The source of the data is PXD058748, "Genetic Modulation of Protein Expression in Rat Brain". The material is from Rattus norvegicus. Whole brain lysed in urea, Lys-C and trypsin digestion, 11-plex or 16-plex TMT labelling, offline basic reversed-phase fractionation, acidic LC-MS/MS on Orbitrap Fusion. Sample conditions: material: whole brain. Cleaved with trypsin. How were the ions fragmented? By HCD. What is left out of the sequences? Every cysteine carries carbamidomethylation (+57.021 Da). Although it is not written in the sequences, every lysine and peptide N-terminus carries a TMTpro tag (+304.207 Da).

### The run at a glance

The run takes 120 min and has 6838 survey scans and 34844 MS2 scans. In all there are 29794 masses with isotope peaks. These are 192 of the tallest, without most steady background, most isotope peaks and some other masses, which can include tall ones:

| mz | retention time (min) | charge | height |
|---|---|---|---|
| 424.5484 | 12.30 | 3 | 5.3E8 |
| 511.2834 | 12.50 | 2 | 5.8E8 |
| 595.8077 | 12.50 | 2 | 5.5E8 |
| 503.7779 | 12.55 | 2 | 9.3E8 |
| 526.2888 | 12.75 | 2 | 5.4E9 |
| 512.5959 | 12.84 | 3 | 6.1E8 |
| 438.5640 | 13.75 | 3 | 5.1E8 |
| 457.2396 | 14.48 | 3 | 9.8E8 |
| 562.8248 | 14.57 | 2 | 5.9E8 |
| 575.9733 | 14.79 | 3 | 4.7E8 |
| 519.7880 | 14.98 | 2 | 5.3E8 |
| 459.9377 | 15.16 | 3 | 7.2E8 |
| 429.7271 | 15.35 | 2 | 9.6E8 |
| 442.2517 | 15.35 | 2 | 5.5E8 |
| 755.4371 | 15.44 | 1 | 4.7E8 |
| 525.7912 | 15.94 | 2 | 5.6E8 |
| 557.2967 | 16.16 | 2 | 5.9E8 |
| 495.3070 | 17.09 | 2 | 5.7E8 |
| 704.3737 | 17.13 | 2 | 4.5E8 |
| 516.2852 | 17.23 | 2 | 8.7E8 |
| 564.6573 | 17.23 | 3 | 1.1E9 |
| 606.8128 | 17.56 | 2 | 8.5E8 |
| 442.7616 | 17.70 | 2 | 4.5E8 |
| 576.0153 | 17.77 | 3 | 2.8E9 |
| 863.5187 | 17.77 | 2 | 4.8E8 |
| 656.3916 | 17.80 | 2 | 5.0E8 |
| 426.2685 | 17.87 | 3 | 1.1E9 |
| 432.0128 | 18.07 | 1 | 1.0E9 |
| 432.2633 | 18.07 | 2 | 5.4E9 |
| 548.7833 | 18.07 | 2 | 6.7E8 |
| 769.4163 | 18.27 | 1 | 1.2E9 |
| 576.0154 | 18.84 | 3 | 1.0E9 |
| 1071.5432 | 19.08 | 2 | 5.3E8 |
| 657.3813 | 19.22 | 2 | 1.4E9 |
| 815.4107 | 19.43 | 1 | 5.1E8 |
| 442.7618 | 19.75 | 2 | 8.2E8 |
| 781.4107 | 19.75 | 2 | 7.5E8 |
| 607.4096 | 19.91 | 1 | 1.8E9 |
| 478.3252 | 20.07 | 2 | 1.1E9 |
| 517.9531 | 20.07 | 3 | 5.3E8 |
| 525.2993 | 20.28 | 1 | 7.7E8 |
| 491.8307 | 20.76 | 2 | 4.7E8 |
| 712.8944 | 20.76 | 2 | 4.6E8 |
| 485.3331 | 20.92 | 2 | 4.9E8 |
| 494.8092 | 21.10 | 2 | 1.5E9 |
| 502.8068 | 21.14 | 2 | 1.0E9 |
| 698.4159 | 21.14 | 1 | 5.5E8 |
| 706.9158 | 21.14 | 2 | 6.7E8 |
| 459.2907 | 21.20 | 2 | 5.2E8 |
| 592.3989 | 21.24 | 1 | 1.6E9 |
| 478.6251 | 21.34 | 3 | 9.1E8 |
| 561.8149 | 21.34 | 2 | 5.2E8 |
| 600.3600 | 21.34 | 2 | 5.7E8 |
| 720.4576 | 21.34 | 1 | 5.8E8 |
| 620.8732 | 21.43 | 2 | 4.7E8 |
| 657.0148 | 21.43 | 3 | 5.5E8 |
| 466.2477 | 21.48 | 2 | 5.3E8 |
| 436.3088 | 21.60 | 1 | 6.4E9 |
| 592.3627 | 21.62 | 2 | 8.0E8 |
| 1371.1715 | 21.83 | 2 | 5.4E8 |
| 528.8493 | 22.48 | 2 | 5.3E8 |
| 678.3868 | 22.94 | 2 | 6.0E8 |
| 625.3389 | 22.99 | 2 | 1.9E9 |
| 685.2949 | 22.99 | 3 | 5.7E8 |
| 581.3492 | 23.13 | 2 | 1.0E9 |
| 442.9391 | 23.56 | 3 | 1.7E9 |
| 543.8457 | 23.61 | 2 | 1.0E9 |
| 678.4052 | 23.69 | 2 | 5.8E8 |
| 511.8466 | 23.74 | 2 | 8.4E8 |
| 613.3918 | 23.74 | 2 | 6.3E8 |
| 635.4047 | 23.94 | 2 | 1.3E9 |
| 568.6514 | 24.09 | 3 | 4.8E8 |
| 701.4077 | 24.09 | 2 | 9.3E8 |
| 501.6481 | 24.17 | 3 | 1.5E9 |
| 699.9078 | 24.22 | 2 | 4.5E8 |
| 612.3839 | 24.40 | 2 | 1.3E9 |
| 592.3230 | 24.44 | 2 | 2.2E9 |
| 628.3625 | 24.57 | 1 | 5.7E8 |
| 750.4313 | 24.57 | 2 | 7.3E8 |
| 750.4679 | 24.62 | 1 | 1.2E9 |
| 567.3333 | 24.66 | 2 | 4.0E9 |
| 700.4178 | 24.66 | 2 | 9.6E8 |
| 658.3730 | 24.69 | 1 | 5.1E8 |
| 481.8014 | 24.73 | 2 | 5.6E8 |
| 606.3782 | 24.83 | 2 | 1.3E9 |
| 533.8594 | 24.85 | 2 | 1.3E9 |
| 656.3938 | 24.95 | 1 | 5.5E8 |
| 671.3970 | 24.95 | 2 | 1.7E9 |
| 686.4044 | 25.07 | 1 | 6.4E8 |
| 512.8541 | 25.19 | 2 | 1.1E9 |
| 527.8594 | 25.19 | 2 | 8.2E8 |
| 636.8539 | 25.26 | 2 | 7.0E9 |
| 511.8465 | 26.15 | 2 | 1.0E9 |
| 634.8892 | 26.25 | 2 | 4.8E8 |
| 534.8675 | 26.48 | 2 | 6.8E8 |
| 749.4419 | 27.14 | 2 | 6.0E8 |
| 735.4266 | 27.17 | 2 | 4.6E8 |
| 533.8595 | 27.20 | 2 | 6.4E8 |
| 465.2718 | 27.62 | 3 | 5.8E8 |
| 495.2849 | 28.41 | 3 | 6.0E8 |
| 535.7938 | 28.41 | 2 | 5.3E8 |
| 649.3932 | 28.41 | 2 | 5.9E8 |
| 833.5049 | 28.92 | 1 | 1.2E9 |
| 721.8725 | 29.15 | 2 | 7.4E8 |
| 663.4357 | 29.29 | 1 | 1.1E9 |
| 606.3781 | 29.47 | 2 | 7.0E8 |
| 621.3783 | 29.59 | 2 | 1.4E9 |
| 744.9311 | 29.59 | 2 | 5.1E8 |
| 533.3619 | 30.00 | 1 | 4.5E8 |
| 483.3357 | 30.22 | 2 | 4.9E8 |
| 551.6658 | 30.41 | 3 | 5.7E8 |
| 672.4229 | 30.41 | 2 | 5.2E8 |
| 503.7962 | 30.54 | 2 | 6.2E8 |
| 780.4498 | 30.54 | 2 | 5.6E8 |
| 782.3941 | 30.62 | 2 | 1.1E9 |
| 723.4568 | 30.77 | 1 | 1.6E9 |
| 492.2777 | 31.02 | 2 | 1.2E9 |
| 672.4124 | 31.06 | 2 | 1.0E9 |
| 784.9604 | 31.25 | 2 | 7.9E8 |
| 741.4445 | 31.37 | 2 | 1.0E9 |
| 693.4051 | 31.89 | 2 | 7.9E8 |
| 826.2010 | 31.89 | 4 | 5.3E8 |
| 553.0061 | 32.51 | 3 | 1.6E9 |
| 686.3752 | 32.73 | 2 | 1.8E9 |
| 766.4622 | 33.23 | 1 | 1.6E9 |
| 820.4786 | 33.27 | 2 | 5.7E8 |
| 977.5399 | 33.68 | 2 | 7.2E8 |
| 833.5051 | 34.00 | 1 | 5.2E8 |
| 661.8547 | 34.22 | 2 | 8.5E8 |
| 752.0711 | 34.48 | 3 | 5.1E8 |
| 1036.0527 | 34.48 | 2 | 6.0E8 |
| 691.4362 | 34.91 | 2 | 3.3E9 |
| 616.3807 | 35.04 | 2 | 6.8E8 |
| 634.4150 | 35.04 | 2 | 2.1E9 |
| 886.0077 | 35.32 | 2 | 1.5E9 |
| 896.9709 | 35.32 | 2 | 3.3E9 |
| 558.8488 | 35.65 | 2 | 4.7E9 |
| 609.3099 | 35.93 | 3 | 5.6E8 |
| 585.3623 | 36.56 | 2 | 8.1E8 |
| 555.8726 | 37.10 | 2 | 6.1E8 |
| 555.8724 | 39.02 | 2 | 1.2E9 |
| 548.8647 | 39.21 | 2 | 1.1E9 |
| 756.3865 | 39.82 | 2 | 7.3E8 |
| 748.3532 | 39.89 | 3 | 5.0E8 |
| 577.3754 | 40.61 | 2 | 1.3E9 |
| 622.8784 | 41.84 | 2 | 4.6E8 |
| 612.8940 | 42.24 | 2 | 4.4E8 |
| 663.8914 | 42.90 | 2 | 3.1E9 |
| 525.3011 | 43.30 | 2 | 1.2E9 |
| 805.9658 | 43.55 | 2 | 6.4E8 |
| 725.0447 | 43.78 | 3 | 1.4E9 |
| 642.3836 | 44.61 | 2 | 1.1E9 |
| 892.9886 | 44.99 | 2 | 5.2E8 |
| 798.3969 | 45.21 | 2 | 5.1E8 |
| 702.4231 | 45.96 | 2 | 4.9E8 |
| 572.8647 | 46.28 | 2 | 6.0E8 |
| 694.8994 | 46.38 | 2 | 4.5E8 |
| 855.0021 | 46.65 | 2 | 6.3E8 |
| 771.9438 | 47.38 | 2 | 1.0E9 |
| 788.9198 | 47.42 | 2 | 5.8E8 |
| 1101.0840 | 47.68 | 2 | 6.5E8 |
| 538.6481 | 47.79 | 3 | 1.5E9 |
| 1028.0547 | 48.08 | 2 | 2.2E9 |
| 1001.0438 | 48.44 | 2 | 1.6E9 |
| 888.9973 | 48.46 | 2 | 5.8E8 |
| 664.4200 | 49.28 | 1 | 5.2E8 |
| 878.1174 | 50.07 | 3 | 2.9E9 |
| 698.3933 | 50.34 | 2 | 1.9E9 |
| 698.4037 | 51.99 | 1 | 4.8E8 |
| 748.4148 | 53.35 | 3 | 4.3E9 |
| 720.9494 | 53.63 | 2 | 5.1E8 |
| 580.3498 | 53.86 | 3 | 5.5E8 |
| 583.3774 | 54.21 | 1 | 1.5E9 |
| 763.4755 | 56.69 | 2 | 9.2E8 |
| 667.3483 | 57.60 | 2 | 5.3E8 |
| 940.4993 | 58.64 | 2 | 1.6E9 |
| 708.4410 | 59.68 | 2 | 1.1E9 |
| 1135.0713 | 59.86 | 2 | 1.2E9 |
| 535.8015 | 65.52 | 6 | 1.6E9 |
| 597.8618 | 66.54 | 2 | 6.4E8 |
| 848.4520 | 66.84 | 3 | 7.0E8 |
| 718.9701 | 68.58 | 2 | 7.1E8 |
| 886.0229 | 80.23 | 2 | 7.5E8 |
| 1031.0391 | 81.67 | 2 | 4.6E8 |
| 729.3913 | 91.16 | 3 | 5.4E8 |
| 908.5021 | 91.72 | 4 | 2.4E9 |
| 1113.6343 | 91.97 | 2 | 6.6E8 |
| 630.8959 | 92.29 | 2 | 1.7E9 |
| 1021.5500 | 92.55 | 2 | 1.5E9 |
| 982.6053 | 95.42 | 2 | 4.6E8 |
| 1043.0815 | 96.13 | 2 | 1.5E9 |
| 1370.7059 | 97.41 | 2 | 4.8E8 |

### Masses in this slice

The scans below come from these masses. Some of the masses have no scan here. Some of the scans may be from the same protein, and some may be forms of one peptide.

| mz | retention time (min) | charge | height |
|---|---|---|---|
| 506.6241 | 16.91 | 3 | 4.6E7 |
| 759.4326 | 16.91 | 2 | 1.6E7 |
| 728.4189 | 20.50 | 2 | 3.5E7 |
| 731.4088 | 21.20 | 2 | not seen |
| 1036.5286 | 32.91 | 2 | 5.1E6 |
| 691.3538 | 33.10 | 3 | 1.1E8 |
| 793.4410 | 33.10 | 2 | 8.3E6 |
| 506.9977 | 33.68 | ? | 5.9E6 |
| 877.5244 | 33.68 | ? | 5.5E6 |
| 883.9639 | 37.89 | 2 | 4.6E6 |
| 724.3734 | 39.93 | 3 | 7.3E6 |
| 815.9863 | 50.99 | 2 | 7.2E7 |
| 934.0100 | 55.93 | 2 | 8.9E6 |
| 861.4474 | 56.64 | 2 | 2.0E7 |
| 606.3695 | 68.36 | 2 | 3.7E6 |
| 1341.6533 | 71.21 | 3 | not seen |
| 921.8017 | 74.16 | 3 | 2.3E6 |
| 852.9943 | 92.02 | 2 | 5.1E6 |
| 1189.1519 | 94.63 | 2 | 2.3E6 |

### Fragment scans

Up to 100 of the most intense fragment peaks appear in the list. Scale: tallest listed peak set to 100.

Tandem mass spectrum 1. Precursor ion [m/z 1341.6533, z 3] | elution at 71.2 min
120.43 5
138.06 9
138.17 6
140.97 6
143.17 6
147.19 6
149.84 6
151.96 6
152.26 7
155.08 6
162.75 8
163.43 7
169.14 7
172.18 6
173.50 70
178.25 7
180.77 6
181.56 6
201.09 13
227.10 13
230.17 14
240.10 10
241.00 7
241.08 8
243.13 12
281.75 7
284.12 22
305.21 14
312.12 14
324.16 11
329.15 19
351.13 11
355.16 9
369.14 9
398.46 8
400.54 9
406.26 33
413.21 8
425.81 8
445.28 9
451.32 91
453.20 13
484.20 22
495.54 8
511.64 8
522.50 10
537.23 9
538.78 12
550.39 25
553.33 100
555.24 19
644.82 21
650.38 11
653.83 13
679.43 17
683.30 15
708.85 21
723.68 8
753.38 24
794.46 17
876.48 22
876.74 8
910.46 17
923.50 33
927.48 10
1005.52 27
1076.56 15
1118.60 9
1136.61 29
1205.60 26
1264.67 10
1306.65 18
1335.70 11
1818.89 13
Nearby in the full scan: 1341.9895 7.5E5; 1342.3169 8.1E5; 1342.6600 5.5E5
Suggested sequence: TFPPEEAETQAELEEQAPEGAEAQNVEDEVK
Probability: 99%
Fragment annotation:
  201.09 internal EA
  227.10 internal PE
  243.13 internal EL
  284.12 internal PEG
  305.21 cleaved tag
  324.16 internal PPE
  329.15 internal QAE
  355.16 internal APEG
  406.26 b1
  413.21 internal AQNV
  451.32 y1
  453.20 internal PPEE
  484.20 internal PEGAE
  550.39 y2
  553.33 b2
  555.24 internal PEGAEA
  650.38 b3
  679.43 y3
  794.46 y4
  876.48 b5
  923.50 y5
  1005.52 b6
  1076.56 b7
  1118.60 y7-H2O
  1136.61 y7
  1205.60 b8
  1264.67 y8
  1306.65 b9
  1335.70 y9
  1818.89 y14

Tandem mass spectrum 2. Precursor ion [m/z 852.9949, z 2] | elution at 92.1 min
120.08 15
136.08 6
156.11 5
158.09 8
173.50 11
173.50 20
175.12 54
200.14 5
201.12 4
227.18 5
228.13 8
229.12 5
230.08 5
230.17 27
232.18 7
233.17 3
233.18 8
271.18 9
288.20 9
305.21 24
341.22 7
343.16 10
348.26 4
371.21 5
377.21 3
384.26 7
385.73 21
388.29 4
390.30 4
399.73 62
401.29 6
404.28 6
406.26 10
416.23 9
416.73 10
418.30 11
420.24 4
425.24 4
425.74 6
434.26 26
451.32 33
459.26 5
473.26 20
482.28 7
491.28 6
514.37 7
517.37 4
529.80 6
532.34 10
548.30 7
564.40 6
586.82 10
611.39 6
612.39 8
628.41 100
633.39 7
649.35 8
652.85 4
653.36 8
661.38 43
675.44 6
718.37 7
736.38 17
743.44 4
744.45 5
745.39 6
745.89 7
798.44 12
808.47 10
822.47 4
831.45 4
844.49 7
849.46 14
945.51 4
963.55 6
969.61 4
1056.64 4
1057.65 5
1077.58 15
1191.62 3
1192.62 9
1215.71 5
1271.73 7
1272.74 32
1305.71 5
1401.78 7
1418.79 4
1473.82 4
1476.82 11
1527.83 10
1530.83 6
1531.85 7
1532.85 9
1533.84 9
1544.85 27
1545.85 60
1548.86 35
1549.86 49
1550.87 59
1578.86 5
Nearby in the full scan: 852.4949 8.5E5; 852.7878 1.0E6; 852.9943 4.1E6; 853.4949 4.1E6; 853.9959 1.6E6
Suggested sequence: EGGTSILDNLLLR
Probability: 99%
Fragment annotation:
  158.09 y1-NH3
  175.12 y1
  271.18 y2-NH3
  288.20 y2
  305.21 cleaved tag
  341.22 internal NLL
  343.16 internal LDN
  384.26 y3-NH3
  401.29 y3
  406.26 a1
  434.26 b1
  491.28 b2
  514.37 y4
  548.30 b3
  611.39 y5-NH3
  628.41 y5
  649.35 b4
  718.37 b5-H2O
  736.38 b5
  743.44 y6
  831.45 b6-H2O
  849.46 b6
  969.61 y8
  1056.64 y9
  1057.65 y9 13C
  1077.58 b8
  1191.62 b9
  1271.73 y12

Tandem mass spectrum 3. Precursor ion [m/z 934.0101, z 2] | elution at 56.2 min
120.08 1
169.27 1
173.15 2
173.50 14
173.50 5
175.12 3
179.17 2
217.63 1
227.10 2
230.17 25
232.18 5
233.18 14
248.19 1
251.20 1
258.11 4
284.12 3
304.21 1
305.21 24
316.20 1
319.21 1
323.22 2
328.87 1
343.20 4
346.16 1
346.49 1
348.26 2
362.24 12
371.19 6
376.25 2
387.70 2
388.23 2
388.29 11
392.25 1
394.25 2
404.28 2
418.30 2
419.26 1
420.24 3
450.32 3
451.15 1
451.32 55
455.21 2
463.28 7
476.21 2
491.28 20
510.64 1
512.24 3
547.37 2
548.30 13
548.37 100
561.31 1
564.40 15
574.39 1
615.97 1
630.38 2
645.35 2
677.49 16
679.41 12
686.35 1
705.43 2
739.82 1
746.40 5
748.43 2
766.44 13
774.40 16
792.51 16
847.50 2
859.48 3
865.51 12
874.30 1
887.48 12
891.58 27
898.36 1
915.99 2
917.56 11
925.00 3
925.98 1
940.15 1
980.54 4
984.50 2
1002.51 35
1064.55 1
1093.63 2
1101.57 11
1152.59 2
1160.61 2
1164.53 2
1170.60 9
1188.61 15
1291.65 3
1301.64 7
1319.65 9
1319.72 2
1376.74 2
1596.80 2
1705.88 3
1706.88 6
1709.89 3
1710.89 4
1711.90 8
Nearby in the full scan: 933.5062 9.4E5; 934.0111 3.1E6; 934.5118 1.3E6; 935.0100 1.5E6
Suggested sequence: GEGPELDVSMPK
Probability: 99%
Fragment annotation:
  227.10 internal PE
  284.12 internal EGP
  305.21 cleaved tag
  362.24 b1
  451.32 y1
  455.21 internal PELD
  463.28 a2
  491.28 b2
  548.30 b3
  548.37 y2
  645.35 b4
  679.41 y3
  746.40 a5
  748.43 y4-H2O
  766.44 y4
  774.40 b5
  847.50 y5-H2O
  859.48 a6
  865.51 y5
  887.48 b6
  925.00 precursor-H2O^2+
  980.54 y6
  984.50 b7-H2O
  1002.51 b7
  1093.63 y7
  1101.57 b8
  1160.61 a9
  1170.60 b9-H2O
  1188.61 b9
  1291.65 a10
  1301.64 b10-H2O
  1319.65 b10
  1319.72 y9
  1376.74 y10

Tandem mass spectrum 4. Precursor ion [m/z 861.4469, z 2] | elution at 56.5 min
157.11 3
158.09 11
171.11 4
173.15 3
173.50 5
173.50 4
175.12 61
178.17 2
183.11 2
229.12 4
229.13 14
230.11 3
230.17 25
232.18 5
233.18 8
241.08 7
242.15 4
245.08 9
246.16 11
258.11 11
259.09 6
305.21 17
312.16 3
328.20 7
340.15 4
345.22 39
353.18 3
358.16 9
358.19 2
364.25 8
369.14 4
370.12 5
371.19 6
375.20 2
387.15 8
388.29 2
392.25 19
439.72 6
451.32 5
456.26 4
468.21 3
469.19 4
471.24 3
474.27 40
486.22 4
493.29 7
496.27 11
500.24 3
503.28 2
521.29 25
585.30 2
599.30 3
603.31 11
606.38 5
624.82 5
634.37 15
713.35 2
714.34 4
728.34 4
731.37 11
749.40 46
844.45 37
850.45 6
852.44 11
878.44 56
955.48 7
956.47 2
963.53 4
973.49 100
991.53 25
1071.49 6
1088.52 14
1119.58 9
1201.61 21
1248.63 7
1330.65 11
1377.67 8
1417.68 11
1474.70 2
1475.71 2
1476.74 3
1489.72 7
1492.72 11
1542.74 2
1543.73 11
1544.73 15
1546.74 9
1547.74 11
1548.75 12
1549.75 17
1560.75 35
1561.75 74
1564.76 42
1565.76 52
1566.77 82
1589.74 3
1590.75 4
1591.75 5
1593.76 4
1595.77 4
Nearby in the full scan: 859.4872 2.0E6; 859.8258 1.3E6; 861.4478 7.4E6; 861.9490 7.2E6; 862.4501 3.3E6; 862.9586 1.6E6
Suggested sequence: SELDELQEEVAR
Probability: 99%
Fragment annotation:
  157.11 y1-H2O
  158.09 y1-NH3
  171.11 internal VA
  175.12 y1
  229.12 internal LD
  229.13 y2-NH3
  230.11 internal QE-CO
  241.08 internal EE-H2O
  242.15 internal LQ
  245.08 internal DE
  246.16 y2
  258.11 internal QE
  259.09 internal EE
  305.21 cleaved tag
  328.20 y3-NH3
  340.15 internal ELD-H2O
  345.22 y3
  353.18 internal ELQ-H2O
  358.16 internal ELD
  364.25 a1
  369.14 internal QEE-H2O
  371.19 internal ELQ
  387.15 internal QEE
  392.25 b1
  456.26 y4-H2O
  471.24 internal LDEL
  474.27 y4
  486.22 internal DELQ
  493.29 a2
  500.24 internal ELQE
  503.28 b2-H2O
  521.29 b2
  585.30 y5-H2O
  603.31 y5
  606.38 a3
  634.37 b3
  713.35 y6-H2O
  714.34 y6-NH3
  731.37 y6
  749.40 b4
  844.45 y7
  850.45 a5
  852.44 precursor-H2O^2+
  878.44 b5
  955.48 y8-H2O
  956.47 y8-NH3
  963.53 a6
  973.49 y8
  991.53 b6
  1071.49 y9-NH3
  1088.52 y9
  1119.58 b7
  1201.61 y10
  1248.63 b8
  1330.65 y11
  1377.67 b9
  1476.74 b10

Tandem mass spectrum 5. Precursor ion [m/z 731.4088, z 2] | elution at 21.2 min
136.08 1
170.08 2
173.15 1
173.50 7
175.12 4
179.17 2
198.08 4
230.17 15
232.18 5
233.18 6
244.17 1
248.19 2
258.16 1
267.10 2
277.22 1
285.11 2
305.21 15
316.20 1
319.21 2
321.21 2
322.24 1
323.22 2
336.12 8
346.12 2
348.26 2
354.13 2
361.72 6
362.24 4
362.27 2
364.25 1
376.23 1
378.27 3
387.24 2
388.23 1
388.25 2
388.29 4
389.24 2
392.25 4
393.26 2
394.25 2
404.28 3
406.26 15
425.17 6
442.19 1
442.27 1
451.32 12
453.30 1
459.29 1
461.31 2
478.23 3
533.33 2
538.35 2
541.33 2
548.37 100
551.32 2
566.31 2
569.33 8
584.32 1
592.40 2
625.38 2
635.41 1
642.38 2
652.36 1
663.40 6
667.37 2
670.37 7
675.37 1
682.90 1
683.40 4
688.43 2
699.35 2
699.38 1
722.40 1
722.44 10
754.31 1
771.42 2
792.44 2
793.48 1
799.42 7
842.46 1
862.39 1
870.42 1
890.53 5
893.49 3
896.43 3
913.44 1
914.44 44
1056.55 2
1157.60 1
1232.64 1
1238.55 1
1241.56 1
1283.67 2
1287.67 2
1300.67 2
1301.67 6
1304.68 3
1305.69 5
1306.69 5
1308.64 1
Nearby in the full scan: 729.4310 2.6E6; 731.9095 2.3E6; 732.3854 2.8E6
Suggested sequence: TYTEDPK
Probability: 99%
Fragment annotation:
  136.08 Y immonium
  305.21 cleaved tag
  346.12 internal TED
  378.27 a1
  406.26 b1
  451.32 y1
  541.33 a2
  548.37 y2
  551.32 b2-H2O
  569.33 b2
  642.38 a3
  652.36 b3-H2O
  663.40 y3
  670.37 b3
  722.40 precursor-H2O^2+
  771.42 a4
  792.44 y4
  799.42 b4
  893.49 y5
  896.43 b5-H2O
  914.44 b5
  1056.55 y6

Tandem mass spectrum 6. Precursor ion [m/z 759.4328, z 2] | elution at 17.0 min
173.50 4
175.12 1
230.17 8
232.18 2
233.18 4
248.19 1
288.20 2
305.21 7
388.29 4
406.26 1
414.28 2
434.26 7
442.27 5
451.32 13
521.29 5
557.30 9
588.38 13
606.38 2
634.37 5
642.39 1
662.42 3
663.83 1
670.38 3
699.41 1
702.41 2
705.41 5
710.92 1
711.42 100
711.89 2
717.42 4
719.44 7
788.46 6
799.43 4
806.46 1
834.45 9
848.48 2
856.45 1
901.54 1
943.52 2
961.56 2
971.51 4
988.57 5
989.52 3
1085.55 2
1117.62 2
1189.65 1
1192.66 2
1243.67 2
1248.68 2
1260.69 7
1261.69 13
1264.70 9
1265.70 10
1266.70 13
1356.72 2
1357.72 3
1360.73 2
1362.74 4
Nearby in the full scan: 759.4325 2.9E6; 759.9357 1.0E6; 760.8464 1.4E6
Suggested sequence: HDLEGPNK
Probability: 99%
Fragment annotation:
  305.21 cleaved tag
  414.28 a1
  442.27 b1
  451.32 y1
  557.30 b2
  642.39 a3
  662.42 y3
  670.38 b3
  702.41 y4-NH3
  719.44 y4
  799.43 b4
  848.48 y5
  856.45 b5
  961.56 y6

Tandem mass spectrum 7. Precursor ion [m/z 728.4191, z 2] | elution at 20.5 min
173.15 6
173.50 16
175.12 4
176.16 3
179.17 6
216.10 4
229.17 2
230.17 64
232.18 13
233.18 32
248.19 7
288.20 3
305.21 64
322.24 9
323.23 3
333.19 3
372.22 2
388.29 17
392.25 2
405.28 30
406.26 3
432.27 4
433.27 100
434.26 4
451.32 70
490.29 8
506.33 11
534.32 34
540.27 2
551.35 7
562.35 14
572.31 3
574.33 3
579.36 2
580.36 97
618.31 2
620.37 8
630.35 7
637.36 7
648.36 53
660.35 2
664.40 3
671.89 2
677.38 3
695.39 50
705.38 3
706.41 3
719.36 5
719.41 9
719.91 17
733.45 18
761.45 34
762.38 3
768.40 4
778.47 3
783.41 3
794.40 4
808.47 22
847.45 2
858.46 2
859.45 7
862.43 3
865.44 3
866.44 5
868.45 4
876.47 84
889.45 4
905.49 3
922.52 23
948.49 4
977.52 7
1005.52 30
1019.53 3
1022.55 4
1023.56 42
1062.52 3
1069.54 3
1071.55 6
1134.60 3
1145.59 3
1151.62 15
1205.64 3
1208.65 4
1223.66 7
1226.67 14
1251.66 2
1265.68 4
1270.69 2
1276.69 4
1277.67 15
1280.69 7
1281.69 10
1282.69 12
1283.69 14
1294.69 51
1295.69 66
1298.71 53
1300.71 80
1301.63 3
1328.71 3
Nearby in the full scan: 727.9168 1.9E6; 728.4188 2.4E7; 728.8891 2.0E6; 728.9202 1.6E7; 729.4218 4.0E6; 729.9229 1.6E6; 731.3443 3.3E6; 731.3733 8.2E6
Suggested sequence: QTNLDEK
Probability: 99%
Fragment annotation:
  216.10 internal TN
  305.21 cleaved tag
  405.28 a1
  433.27 b1
  451.32 y1
  506.33 a2
  534.32 b2
  562.35 y2-H2O
  580.36 y2
  620.37 a3
  630.35 b3-H2O
  648.36 b3
  677.38 y3-H2O
  695.39 y3
  719.41 precursor-H2O^2+
  719.91 precursor-NH3^2+
  733.45 a4
  761.45 b4
  808.47 y4
  858.46 b5-H2O
  859.45 b5-NH3
  876.47 b5
  905.49 y5-NH3
  922.52 y5
  977.52 a6
  1005.52 b6
  1023.56 y6

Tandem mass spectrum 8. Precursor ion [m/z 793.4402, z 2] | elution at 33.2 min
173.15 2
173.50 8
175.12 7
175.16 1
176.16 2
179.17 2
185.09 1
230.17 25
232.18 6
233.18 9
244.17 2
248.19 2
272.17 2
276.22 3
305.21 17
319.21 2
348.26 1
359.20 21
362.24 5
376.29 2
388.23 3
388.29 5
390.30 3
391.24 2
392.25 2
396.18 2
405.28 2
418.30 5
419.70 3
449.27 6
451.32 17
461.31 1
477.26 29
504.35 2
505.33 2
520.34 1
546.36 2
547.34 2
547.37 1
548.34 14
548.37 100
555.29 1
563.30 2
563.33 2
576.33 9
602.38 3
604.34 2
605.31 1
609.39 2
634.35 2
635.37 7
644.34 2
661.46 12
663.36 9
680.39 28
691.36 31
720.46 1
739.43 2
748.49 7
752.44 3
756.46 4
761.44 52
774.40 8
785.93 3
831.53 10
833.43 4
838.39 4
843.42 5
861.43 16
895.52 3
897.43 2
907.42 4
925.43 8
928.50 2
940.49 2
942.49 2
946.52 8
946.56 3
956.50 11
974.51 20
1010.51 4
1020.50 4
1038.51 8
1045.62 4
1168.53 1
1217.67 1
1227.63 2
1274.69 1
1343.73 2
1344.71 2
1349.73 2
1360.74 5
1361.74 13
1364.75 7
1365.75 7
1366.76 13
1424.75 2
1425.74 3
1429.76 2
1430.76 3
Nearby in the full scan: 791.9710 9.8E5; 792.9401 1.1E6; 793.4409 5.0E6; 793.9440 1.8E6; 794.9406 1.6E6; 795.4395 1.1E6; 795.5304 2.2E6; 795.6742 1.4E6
Suggested sequence: GDVDM[+15.9949]SLPK
Probability: 99%
Fragment annotation:
  305.21 cleaved tag
  362.24 b1
  449.27 a2
  451.32 y1
  477.26 b2
  548.34 a3
  548.37 y2
  576.33 b3
  661.46 y3
  663.36 a4
  691.36 b4
  748.49 y4
  761.44 precursor-CH4SO^2+
  774.40 b5-CH4SO
  831.53 y5-CH4SO
  838.39 b5
  861.43 b6-CH4SO
  895.52 y5
  897.43 a6
  907.42 b6-H2O
  925.43 b6
  946.56 y6-CH4SO
  974.51 b7-CH4SO
  1010.51 a7
  1020.50 b7-H2O
  1038.51 b7
  1045.62 y7-CH4SO

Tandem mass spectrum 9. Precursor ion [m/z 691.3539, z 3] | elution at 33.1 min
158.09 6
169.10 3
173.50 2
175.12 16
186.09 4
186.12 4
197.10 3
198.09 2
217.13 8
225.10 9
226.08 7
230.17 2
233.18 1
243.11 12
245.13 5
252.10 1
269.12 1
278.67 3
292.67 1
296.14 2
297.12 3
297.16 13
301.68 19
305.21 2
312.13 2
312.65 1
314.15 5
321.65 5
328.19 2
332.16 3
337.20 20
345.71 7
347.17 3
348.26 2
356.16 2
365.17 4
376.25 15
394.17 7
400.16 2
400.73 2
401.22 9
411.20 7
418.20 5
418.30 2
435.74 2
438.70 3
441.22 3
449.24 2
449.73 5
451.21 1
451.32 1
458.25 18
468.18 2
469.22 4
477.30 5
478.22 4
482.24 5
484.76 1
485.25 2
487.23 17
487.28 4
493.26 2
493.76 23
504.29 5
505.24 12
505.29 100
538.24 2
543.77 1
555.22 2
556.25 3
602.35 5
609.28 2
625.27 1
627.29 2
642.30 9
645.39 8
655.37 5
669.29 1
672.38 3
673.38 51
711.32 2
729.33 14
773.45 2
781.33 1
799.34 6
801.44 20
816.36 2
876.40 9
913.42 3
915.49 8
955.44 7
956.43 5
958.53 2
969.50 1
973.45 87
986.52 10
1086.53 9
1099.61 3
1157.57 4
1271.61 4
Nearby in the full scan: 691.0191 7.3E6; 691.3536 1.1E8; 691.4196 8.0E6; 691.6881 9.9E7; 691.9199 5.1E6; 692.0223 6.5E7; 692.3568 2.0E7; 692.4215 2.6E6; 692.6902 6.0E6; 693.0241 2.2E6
Suggested sequence: AEPAQNALPFSHSAGDR
Probability: 99%
Fragment annotation:
  158.09 y1-NH3
  169.10 internal PA
  175.12 y1
  186.09 internal NA
  197.10 internal SH-CO
  217.13 internal PF-CO
  225.10 internal SH
  243.11 internal QN
  245.13 internal PF
  296.14 internal HSA
  297.16 internal PAQ
  305.21 cleaved tag
  312.13 internal SHS
  312.65 y6-H2O^2+
  314.15 internal AQN
  321.65 y6^2+
  332.16 internal PFS
  347.17 y3
  348.26 a1
  356.16 y7-H2O^2+
  365.17 y7^2+
  376.25 b1
  411.20 internal PAQN
  418.20 y4
  438.70 y8^2+
  469.22 internal PFSH
  477.30 a2
  478.22 y9-H2O^2+
  482.24 internal PAQNA
  487.23 y9^2+
  487.28 b2-H2O
  505.24 y5
  505.29 b2
  543.77 y10^2+
  556.25 internal PFSHS
  602.35 b3
  625.27 y6-NH3
  627.29 internal PFSHSA
  642.30 y6
  645.39 a4
  655.37 b4-H2O
  673.38 b4
  711.32 y7-H2O
  729.33 y7
  773.45 a5
  801.44 b5
  876.40 y8
  915.49 b6
  955.44 y9-H2O
  956.43 y9-NH3
  958.53 a7
  969.50 b7-NH3
  973.45 y9
  986.52 b7
  1086.53 y10
  1099.61 b8
  1157.57 y11
  1271.61 y12

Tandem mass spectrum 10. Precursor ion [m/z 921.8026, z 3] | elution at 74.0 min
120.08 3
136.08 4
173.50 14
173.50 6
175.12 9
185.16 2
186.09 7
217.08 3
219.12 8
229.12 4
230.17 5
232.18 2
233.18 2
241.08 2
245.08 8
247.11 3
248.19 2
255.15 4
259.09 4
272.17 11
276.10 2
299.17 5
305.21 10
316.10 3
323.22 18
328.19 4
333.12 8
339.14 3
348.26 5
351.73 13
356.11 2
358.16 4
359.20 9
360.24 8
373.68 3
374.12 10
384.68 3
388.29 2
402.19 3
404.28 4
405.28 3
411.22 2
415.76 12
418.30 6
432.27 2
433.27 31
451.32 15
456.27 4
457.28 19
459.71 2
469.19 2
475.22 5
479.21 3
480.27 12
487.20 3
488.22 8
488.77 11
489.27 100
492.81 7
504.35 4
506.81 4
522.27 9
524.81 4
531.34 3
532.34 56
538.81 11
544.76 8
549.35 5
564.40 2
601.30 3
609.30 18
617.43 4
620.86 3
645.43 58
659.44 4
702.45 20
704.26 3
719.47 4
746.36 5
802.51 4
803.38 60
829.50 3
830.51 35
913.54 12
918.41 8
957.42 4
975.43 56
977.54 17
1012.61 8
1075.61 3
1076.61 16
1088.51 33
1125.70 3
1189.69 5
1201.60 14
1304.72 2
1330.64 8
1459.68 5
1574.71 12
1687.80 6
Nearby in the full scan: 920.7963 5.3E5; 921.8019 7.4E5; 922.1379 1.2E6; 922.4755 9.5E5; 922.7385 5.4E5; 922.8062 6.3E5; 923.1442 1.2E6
Suggested sequence: QVLGQM[+15.9949]VIDEELLGDGHSYSPR
Probability: 99%
Fragment annotation:
  136.08 Y immonium
  175.12 y1
  186.09 internal GQ
  217.08 internal DE-CO
  219.12 internal M[+15.9949]V-CO
  229.12 internal ID
  241.08 internal EE-H2O
  245.08 internal DE
  247.11 internal M[+15.9949]V
  255.15 y2-NH3
  259.09 internal EE
  272.17 y2
  276.10 internal QM[+15.9949]
  299.17 internal LGQ
  305.21 cleaved tag
  328.19 internal VID
  333.12 internal GQM[+15.9949]
  356.11 internal DEE-H2O
  358.16 internal IDE
  359.20 y3
  373.68 y6^2+
  374.12 internal DEE
  402.19 y7^2+
  405.28 a1
  433.27 b1
  459.71 y8^2+
  475.22 internal M[+15.9949]VID
  479.21 y9-H2O^2+
  487.20 internal IDEE
  488.22 y9^2+
  504.35 a2
  522.27 y4
  532.34 b2
  544.76 y10^2+
  601.30 y11^2+
  609.30 y5
  617.43 a3
  645.43 b3
  702.45 b4
  746.36 y6
  802.51 a5
  803.38 y7
  830.51 b5
  913.54 b6-CH4SO
  918.41 y8
  957.42 y9-H2O
  975.43 y9
  977.54 b6
  1012.61 b7-CH4SO
  1076.61 b7
  1088.51 y10
  1125.70 b8-CH4SO
  1189.69 b8
  1201.60 y11
  1304.72 b9
  1330.64 y12
  1459.68 y13
  1574.71 y14
  1687.80 y15

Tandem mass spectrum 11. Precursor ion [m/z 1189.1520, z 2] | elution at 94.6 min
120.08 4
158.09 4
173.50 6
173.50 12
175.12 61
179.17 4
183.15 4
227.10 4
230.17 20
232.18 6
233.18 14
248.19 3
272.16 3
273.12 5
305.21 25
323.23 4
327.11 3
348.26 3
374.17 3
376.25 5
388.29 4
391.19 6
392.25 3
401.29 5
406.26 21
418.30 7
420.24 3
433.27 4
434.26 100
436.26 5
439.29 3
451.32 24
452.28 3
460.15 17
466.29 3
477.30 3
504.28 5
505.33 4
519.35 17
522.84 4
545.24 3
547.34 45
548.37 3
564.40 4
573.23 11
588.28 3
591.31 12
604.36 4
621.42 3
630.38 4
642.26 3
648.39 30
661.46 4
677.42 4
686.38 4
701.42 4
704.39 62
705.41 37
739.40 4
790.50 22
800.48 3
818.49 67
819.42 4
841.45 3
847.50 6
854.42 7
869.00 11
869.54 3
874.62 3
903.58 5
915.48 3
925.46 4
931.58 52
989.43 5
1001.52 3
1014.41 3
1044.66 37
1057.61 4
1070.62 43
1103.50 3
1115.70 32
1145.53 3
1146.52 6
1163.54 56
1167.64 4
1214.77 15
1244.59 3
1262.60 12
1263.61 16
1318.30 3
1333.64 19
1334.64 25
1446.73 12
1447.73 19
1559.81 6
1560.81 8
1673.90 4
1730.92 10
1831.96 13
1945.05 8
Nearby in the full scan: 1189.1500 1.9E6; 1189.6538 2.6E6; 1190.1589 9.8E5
Suggested sequence: EITGLLLAVPSCDISLTDR
Probability: 99%
Fragment annotation:
  158.09 y1-NH3
  175.12 y1
  272.16 internal ITG
  273.12 y2-NH3
  305.21 cleaved tag
  374.17 y3-NH3
  391.19 y3
  406.26 a1
  434.26 b1
  460.15 internal PSCD
  504.28 y4
  519.35 a2
  547.34 b2
  573.23 internal PSCDI
  591.31 y5
  630.38 b3-H2O
  648.39 b3
  677.42 a4
  686.38 y6-H2O
  704.39 y6
  705.41 b4
  790.50 a5
  800.48 b5-H2O
  818.49 b5
  819.42 y7
  903.58 a6
  931.58 b6
  1044.66 b7
  1115.70 b8
  1145.53 y10-H2O
  1146.52 y10-NH3
  1163.54 y10
  1214.77 b9
  1244.59 y11-H2O
  1262.60 y11
  1263.61 y11 13C
  1333.64 y12
  1334.64 y12 13C
  1446.73 y13
  1447.73 y13 13C
  1559.81 y14
  1560.81 y14 13C
  1673.90 b13

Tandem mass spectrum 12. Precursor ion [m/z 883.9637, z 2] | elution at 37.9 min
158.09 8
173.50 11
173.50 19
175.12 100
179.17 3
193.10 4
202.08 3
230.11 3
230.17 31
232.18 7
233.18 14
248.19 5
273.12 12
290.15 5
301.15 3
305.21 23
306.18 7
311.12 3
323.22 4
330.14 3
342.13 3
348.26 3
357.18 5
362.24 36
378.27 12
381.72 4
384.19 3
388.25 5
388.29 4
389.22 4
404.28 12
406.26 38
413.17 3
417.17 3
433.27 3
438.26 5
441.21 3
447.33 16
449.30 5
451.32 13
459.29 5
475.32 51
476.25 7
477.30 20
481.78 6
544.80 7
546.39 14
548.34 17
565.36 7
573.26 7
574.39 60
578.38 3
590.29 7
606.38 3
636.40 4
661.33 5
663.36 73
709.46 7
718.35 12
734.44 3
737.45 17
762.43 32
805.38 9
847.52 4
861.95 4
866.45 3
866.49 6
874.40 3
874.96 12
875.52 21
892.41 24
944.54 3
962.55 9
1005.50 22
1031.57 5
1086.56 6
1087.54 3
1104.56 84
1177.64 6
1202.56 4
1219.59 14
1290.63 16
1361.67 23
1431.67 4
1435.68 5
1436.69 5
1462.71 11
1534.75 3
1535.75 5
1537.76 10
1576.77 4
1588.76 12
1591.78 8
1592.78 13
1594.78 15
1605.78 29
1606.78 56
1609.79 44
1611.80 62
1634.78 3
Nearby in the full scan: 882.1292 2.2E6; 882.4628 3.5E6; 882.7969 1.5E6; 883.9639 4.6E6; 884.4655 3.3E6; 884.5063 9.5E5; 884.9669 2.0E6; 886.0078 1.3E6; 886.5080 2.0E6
Suggested sequence: TAADVLSSGANSVDR
Probability: 99%
Fragment annotation:
  158.09 y1-NH3
  175.12 y1
  202.08 internal NS
  273.12 y2-NH3
  290.15 y2
  301.15 internal NSV
  305.21 cleaved tag
  330.14 internal SGAN
  357.18 internal AADV
  378.27 a1
  389.22 y3
  406.26 b1
  449.30 a2
  459.29 b2-H2O
  476.25 y4
  477.30 b2
  548.34 b3
  573.26 y5-NH3
  590.29 y5
  661.33 y6
  663.36 b4
  718.35 y7
  734.44 a5
  762.43 b5
  805.38 y8
  847.52 a6
  874.40 y9-H2O
  874.96 precursor-H2O^2+
  875.52 b6
  892.41 y9
  944.54 b7-H2O
  962.55 b7
  1005.50 y10
  1031.57 b8-H2O
  1086.56 y11-H2O
  1087.54 y11-NH3
  1104.56 y11
  1177.64 b10
  1202.56 y12-NH3
  1219.59 y12
  1290.63 y13
  1361.67 y14

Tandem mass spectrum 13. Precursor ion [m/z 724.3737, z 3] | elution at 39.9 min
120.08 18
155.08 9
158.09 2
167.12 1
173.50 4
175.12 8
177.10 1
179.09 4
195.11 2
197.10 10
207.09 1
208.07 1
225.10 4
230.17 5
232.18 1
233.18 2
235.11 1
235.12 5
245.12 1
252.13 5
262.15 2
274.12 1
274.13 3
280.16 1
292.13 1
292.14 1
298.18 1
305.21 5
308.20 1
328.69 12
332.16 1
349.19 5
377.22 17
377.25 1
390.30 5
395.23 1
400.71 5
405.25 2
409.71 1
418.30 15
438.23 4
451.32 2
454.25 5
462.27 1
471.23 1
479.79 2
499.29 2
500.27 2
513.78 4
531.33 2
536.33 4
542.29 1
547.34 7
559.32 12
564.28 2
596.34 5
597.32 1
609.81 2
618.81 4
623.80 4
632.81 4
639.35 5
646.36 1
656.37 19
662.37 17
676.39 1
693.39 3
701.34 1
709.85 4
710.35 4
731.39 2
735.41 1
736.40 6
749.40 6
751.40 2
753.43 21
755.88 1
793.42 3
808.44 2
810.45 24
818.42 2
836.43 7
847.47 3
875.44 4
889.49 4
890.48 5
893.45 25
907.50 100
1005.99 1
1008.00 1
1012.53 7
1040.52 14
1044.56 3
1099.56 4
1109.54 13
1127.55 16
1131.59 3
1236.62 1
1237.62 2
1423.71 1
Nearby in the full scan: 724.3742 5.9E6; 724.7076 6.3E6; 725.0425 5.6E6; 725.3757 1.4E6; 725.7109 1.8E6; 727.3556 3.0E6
Suggested sequence: IEDSSGFSHPGPPPLSSR
Probability: 99%
Fragment annotation:
  120.08 F immonium
  155.08 internal PG
  158.09 y1-NH3
  167.12 internal PP-CO
  175.12 y1
  195.11 internal PP
  197.10 internal SH-CO
  207.09 internal SH-H2O
  225.10 internal SH
  235.11 internal FS
  235.12 internal HP
  245.12 y2-NH3
  252.13 internal PGP
  262.15 y2
  274.12 internal SGF-H2O
  280.16 y5^2+
  292.13 internal SGF
  292.14 internal HPG
  298.18 internal PLS
  305.21 cleaved tag
  308.20 internal PPL
  328.69 y6^2+
  332.16 y3-NH3
  349.19 y3
  377.22 y7^2+
  390.30 a1
  395.23 internal PPLS
  405.25 internal PPPL
  418.30 b1
  454.25 y9^2+
  462.27 y4
  513.78 y10-H2O^2+
  542.29 y5-NH3
  547.34 b2
  559.32 y5
  623.80 b9-H2O^2+
  632.81 b9^2+
  639.35 y6-NH3
  656.37 y6
  662.37 b3
  709.85 b11^2+
  710.35 b11^2+ 13C
  731.39 b4-H2O
  735.41 y7-H2O
  736.40 y7-NH3
  749.40 b4
  753.43 y7
  793.42 y8-NH3
  808.44 a5
  810.45 y8
  818.42 b5-H2O
  836.43 b5
  875.44 b6-H2O
  889.49 y9-H2O
  890.48 y9-NH3
  893.45 b6
  907.50 y9
  1012.53 a7
  1040.52 b7
  1044.56 y10
  1099.56 a8
  1109.54 b8-H2O
  1127.55 b8
  1131.59 y11

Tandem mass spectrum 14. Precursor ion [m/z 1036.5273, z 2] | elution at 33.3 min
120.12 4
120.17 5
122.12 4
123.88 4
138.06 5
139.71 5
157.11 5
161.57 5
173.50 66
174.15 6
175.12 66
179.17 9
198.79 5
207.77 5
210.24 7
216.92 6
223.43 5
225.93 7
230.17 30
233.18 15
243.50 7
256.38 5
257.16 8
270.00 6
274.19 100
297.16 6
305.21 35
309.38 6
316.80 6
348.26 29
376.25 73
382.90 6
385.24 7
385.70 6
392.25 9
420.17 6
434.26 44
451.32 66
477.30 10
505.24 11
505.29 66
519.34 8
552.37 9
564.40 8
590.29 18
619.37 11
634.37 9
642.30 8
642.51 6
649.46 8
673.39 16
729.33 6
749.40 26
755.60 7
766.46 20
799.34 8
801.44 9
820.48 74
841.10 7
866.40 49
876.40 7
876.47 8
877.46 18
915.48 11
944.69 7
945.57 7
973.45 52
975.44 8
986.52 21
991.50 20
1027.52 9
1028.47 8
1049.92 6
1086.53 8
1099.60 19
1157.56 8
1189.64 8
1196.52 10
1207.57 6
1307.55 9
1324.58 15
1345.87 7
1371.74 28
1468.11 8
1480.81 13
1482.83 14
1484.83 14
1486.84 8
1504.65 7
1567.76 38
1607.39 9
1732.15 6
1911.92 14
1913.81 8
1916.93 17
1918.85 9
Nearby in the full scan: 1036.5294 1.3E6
Same neutral mass as scan 9, in a different charge state and at about the same time. Shared peaks include that scan's y1, y5, y6, y7, y8, y9, y10 and y11.
Suggested sequence: AEPAQNALPFSHSAGDR
Probability: 99%
Fragment annotation:
  175.12 y1
  297.16 internal PAQ
  305.21 cleaved tag
  348.26 a1
  376.25 b1
  477.30 a2
  505.24 y5
  505.29 b2
  642.30 y6
  673.39 b4
  729.33 y7
  801.44 b5
  876.40 y8
  915.48 b6
  973.45 y9
  986.52 b7
  1027.52 precursor-H2O^2+
  1086.53 y10
  1099.60 b8
  1157.56 y11
  1567.76 y15
Probable co-eluting peptide: ELSDQAGSDFENSDVR (2+, m/z 1036.99): y2 274.19, y5 590.29, b3 634.37, b4 749.40, y7 866.40, b5 877.46, y11 1196.52, b9 1207.57, y12 1324.58

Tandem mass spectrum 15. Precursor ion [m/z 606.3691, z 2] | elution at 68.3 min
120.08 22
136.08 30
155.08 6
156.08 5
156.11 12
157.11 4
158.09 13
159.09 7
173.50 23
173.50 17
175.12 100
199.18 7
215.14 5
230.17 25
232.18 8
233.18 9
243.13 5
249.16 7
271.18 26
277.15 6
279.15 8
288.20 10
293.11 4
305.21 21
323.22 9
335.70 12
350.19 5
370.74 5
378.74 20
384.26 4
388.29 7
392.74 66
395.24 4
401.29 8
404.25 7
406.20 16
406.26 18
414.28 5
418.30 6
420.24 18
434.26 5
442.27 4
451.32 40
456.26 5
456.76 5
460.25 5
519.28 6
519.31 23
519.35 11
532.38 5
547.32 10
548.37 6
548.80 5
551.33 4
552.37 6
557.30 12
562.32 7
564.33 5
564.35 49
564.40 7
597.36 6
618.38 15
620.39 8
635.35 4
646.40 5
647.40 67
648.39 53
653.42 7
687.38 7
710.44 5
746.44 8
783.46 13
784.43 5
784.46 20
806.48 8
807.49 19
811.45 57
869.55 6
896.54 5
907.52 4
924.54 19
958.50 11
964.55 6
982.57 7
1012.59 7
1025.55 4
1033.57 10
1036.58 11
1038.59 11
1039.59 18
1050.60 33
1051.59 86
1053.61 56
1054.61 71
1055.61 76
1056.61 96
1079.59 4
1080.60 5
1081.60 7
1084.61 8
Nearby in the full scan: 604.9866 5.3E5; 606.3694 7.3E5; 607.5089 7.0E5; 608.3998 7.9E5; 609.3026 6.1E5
Suggested sequence: TLEYLIR
Probability: 50%
Also possible: TLEYLLR (prob. 50%)
These differ only by I and L, which have the same mass.
Fragment annotation for the first candidate:
  136.08 Y immonium
  157.11 y1-H2O
  158.09 y1-NH3
  175.12 y1
  271.18 y2-NH3
  288.20 y2
  305.21 cleaved tag
  384.26 y3-NH3
  401.29 y3
  406.20 internal LEY
  406.26 b1
  519.28 internal LEYL
  519.35 b2
  547.32 y4-NH3
  564.35 y4
  597.36 precursor-H2O^2+
  620.39 a3
  648.39 b3
  783.46 a4
  806.48 y6
  811.45 b4
  896.54 a5
  924.54 b5

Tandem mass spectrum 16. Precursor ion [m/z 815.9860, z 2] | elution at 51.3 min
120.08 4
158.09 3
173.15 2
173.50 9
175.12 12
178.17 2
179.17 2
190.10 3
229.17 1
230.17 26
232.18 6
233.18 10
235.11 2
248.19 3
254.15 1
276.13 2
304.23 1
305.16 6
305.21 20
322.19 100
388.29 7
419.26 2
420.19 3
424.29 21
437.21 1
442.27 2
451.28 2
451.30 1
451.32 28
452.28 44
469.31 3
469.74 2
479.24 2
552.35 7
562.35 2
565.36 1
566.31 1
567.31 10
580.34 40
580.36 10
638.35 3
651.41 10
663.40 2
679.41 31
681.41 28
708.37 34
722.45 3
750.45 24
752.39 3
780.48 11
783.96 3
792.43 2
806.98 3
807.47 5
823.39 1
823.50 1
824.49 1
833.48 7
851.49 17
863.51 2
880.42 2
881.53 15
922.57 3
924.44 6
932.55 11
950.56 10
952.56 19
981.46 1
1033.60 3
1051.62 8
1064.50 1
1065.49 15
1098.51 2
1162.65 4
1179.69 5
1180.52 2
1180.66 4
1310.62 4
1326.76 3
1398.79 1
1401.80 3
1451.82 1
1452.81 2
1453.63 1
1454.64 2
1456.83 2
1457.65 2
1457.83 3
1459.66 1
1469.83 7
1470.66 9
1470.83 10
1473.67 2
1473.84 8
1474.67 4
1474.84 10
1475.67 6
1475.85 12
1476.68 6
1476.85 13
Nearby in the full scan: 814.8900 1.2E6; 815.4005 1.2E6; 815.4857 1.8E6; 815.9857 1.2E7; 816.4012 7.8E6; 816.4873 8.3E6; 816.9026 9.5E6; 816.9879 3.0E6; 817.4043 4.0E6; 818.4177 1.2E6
Suggested sequence: FQVATVTEK
Probability: 99%
Fragment annotation:
  120.08 F immonium
  305.21 cleaved tag
  424.29 a1
  451.32 y1
  452.28 b1
  552.35 a2
  562.35 y2-H2O
  580.34 b2
  580.36 y2
  651.41 a3
  663.40 y3-H2O
  679.41 b3
  681.41 y3
  722.45 a4
  750.45 b4
  780.48 y4
  806.98 precursor-H2O^2+
  807.47 precursor-NH3^2+
  823.50 a5
  833.48 b5-H2O
  851.49 b5
  863.51 y5-H2O
  881.53 y5
  922.57 a6
  932.55 b6-H2O
  950.56 b6
  952.56 y6
  1033.60 b7-H2O
  1162.65 b8-H2O
  1179.69 y8
  1180.66 b8

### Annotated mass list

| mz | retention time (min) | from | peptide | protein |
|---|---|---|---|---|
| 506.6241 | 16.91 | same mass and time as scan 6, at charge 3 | HDLEGPNK | Spectrin beta chain (A6HCB4) |
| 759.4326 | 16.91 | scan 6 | HDLEGPNK | Spectrin beta chain (A6HCB4) |
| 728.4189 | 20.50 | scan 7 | QTNLDEK | Shank1 |
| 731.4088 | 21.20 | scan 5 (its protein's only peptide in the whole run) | TYTEDPK | Ift140 (rests on one peptide) |
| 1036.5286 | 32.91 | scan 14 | AEPAQNALPFSHSAGDR | Homer1 |
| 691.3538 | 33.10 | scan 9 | AEPAQNALPFSHSAGDR | Homer1 |
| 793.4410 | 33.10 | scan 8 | GDVDM[+15.9949]SLPK | Ahnak |
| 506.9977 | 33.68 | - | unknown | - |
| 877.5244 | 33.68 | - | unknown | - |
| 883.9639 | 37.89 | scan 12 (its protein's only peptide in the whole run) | TAADVLSSGANSVDR | Otud4 (rests on one peptide) |
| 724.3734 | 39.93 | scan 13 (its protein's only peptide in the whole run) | IEDSSGFSHPGPPPLSSR | Tcf25 (rests on one peptide) |
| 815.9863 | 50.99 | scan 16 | FQVATVTEK | Psmb4 |
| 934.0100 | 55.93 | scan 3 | GEGPELDVSMPK | Ahnak |
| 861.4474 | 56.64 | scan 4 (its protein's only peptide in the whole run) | SELDELQEEVAR | Usp54 (rests on one peptide) |
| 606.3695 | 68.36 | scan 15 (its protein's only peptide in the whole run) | TLEYLIR (I or L uncertain) | Kcnf1 (rests on one peptide) |
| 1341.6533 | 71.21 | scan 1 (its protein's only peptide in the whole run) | TFPPEEAETQAELEEQAPEGAEAQNVEDEVK | Asph (rests on one peptide) |
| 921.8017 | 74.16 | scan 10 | QVLGQM[+15.9949]VIDEELLGDGHSYSPR | Psmb4 |
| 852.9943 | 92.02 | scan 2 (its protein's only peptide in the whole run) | EGGTSILDNLLLR | Npr2 (rests on one peptide) |
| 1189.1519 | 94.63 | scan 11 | EITGLLLAVPSCDISLTDR | Kank2 |

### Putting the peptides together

- Scans 3 and 8: 2 peptides of AHNAK nucleoprotein (Ahnak, A0ABK0LFP9). These scans cover residues 1043-1054 and 3250-3258 of its 5678 residues.
- Scans 10 and 16: 2 peptides of Proteasome subunit beta type-4 (Psmb4, G3V8U9). These scans cover residues 185-206 and 307-315 of its 339 residues.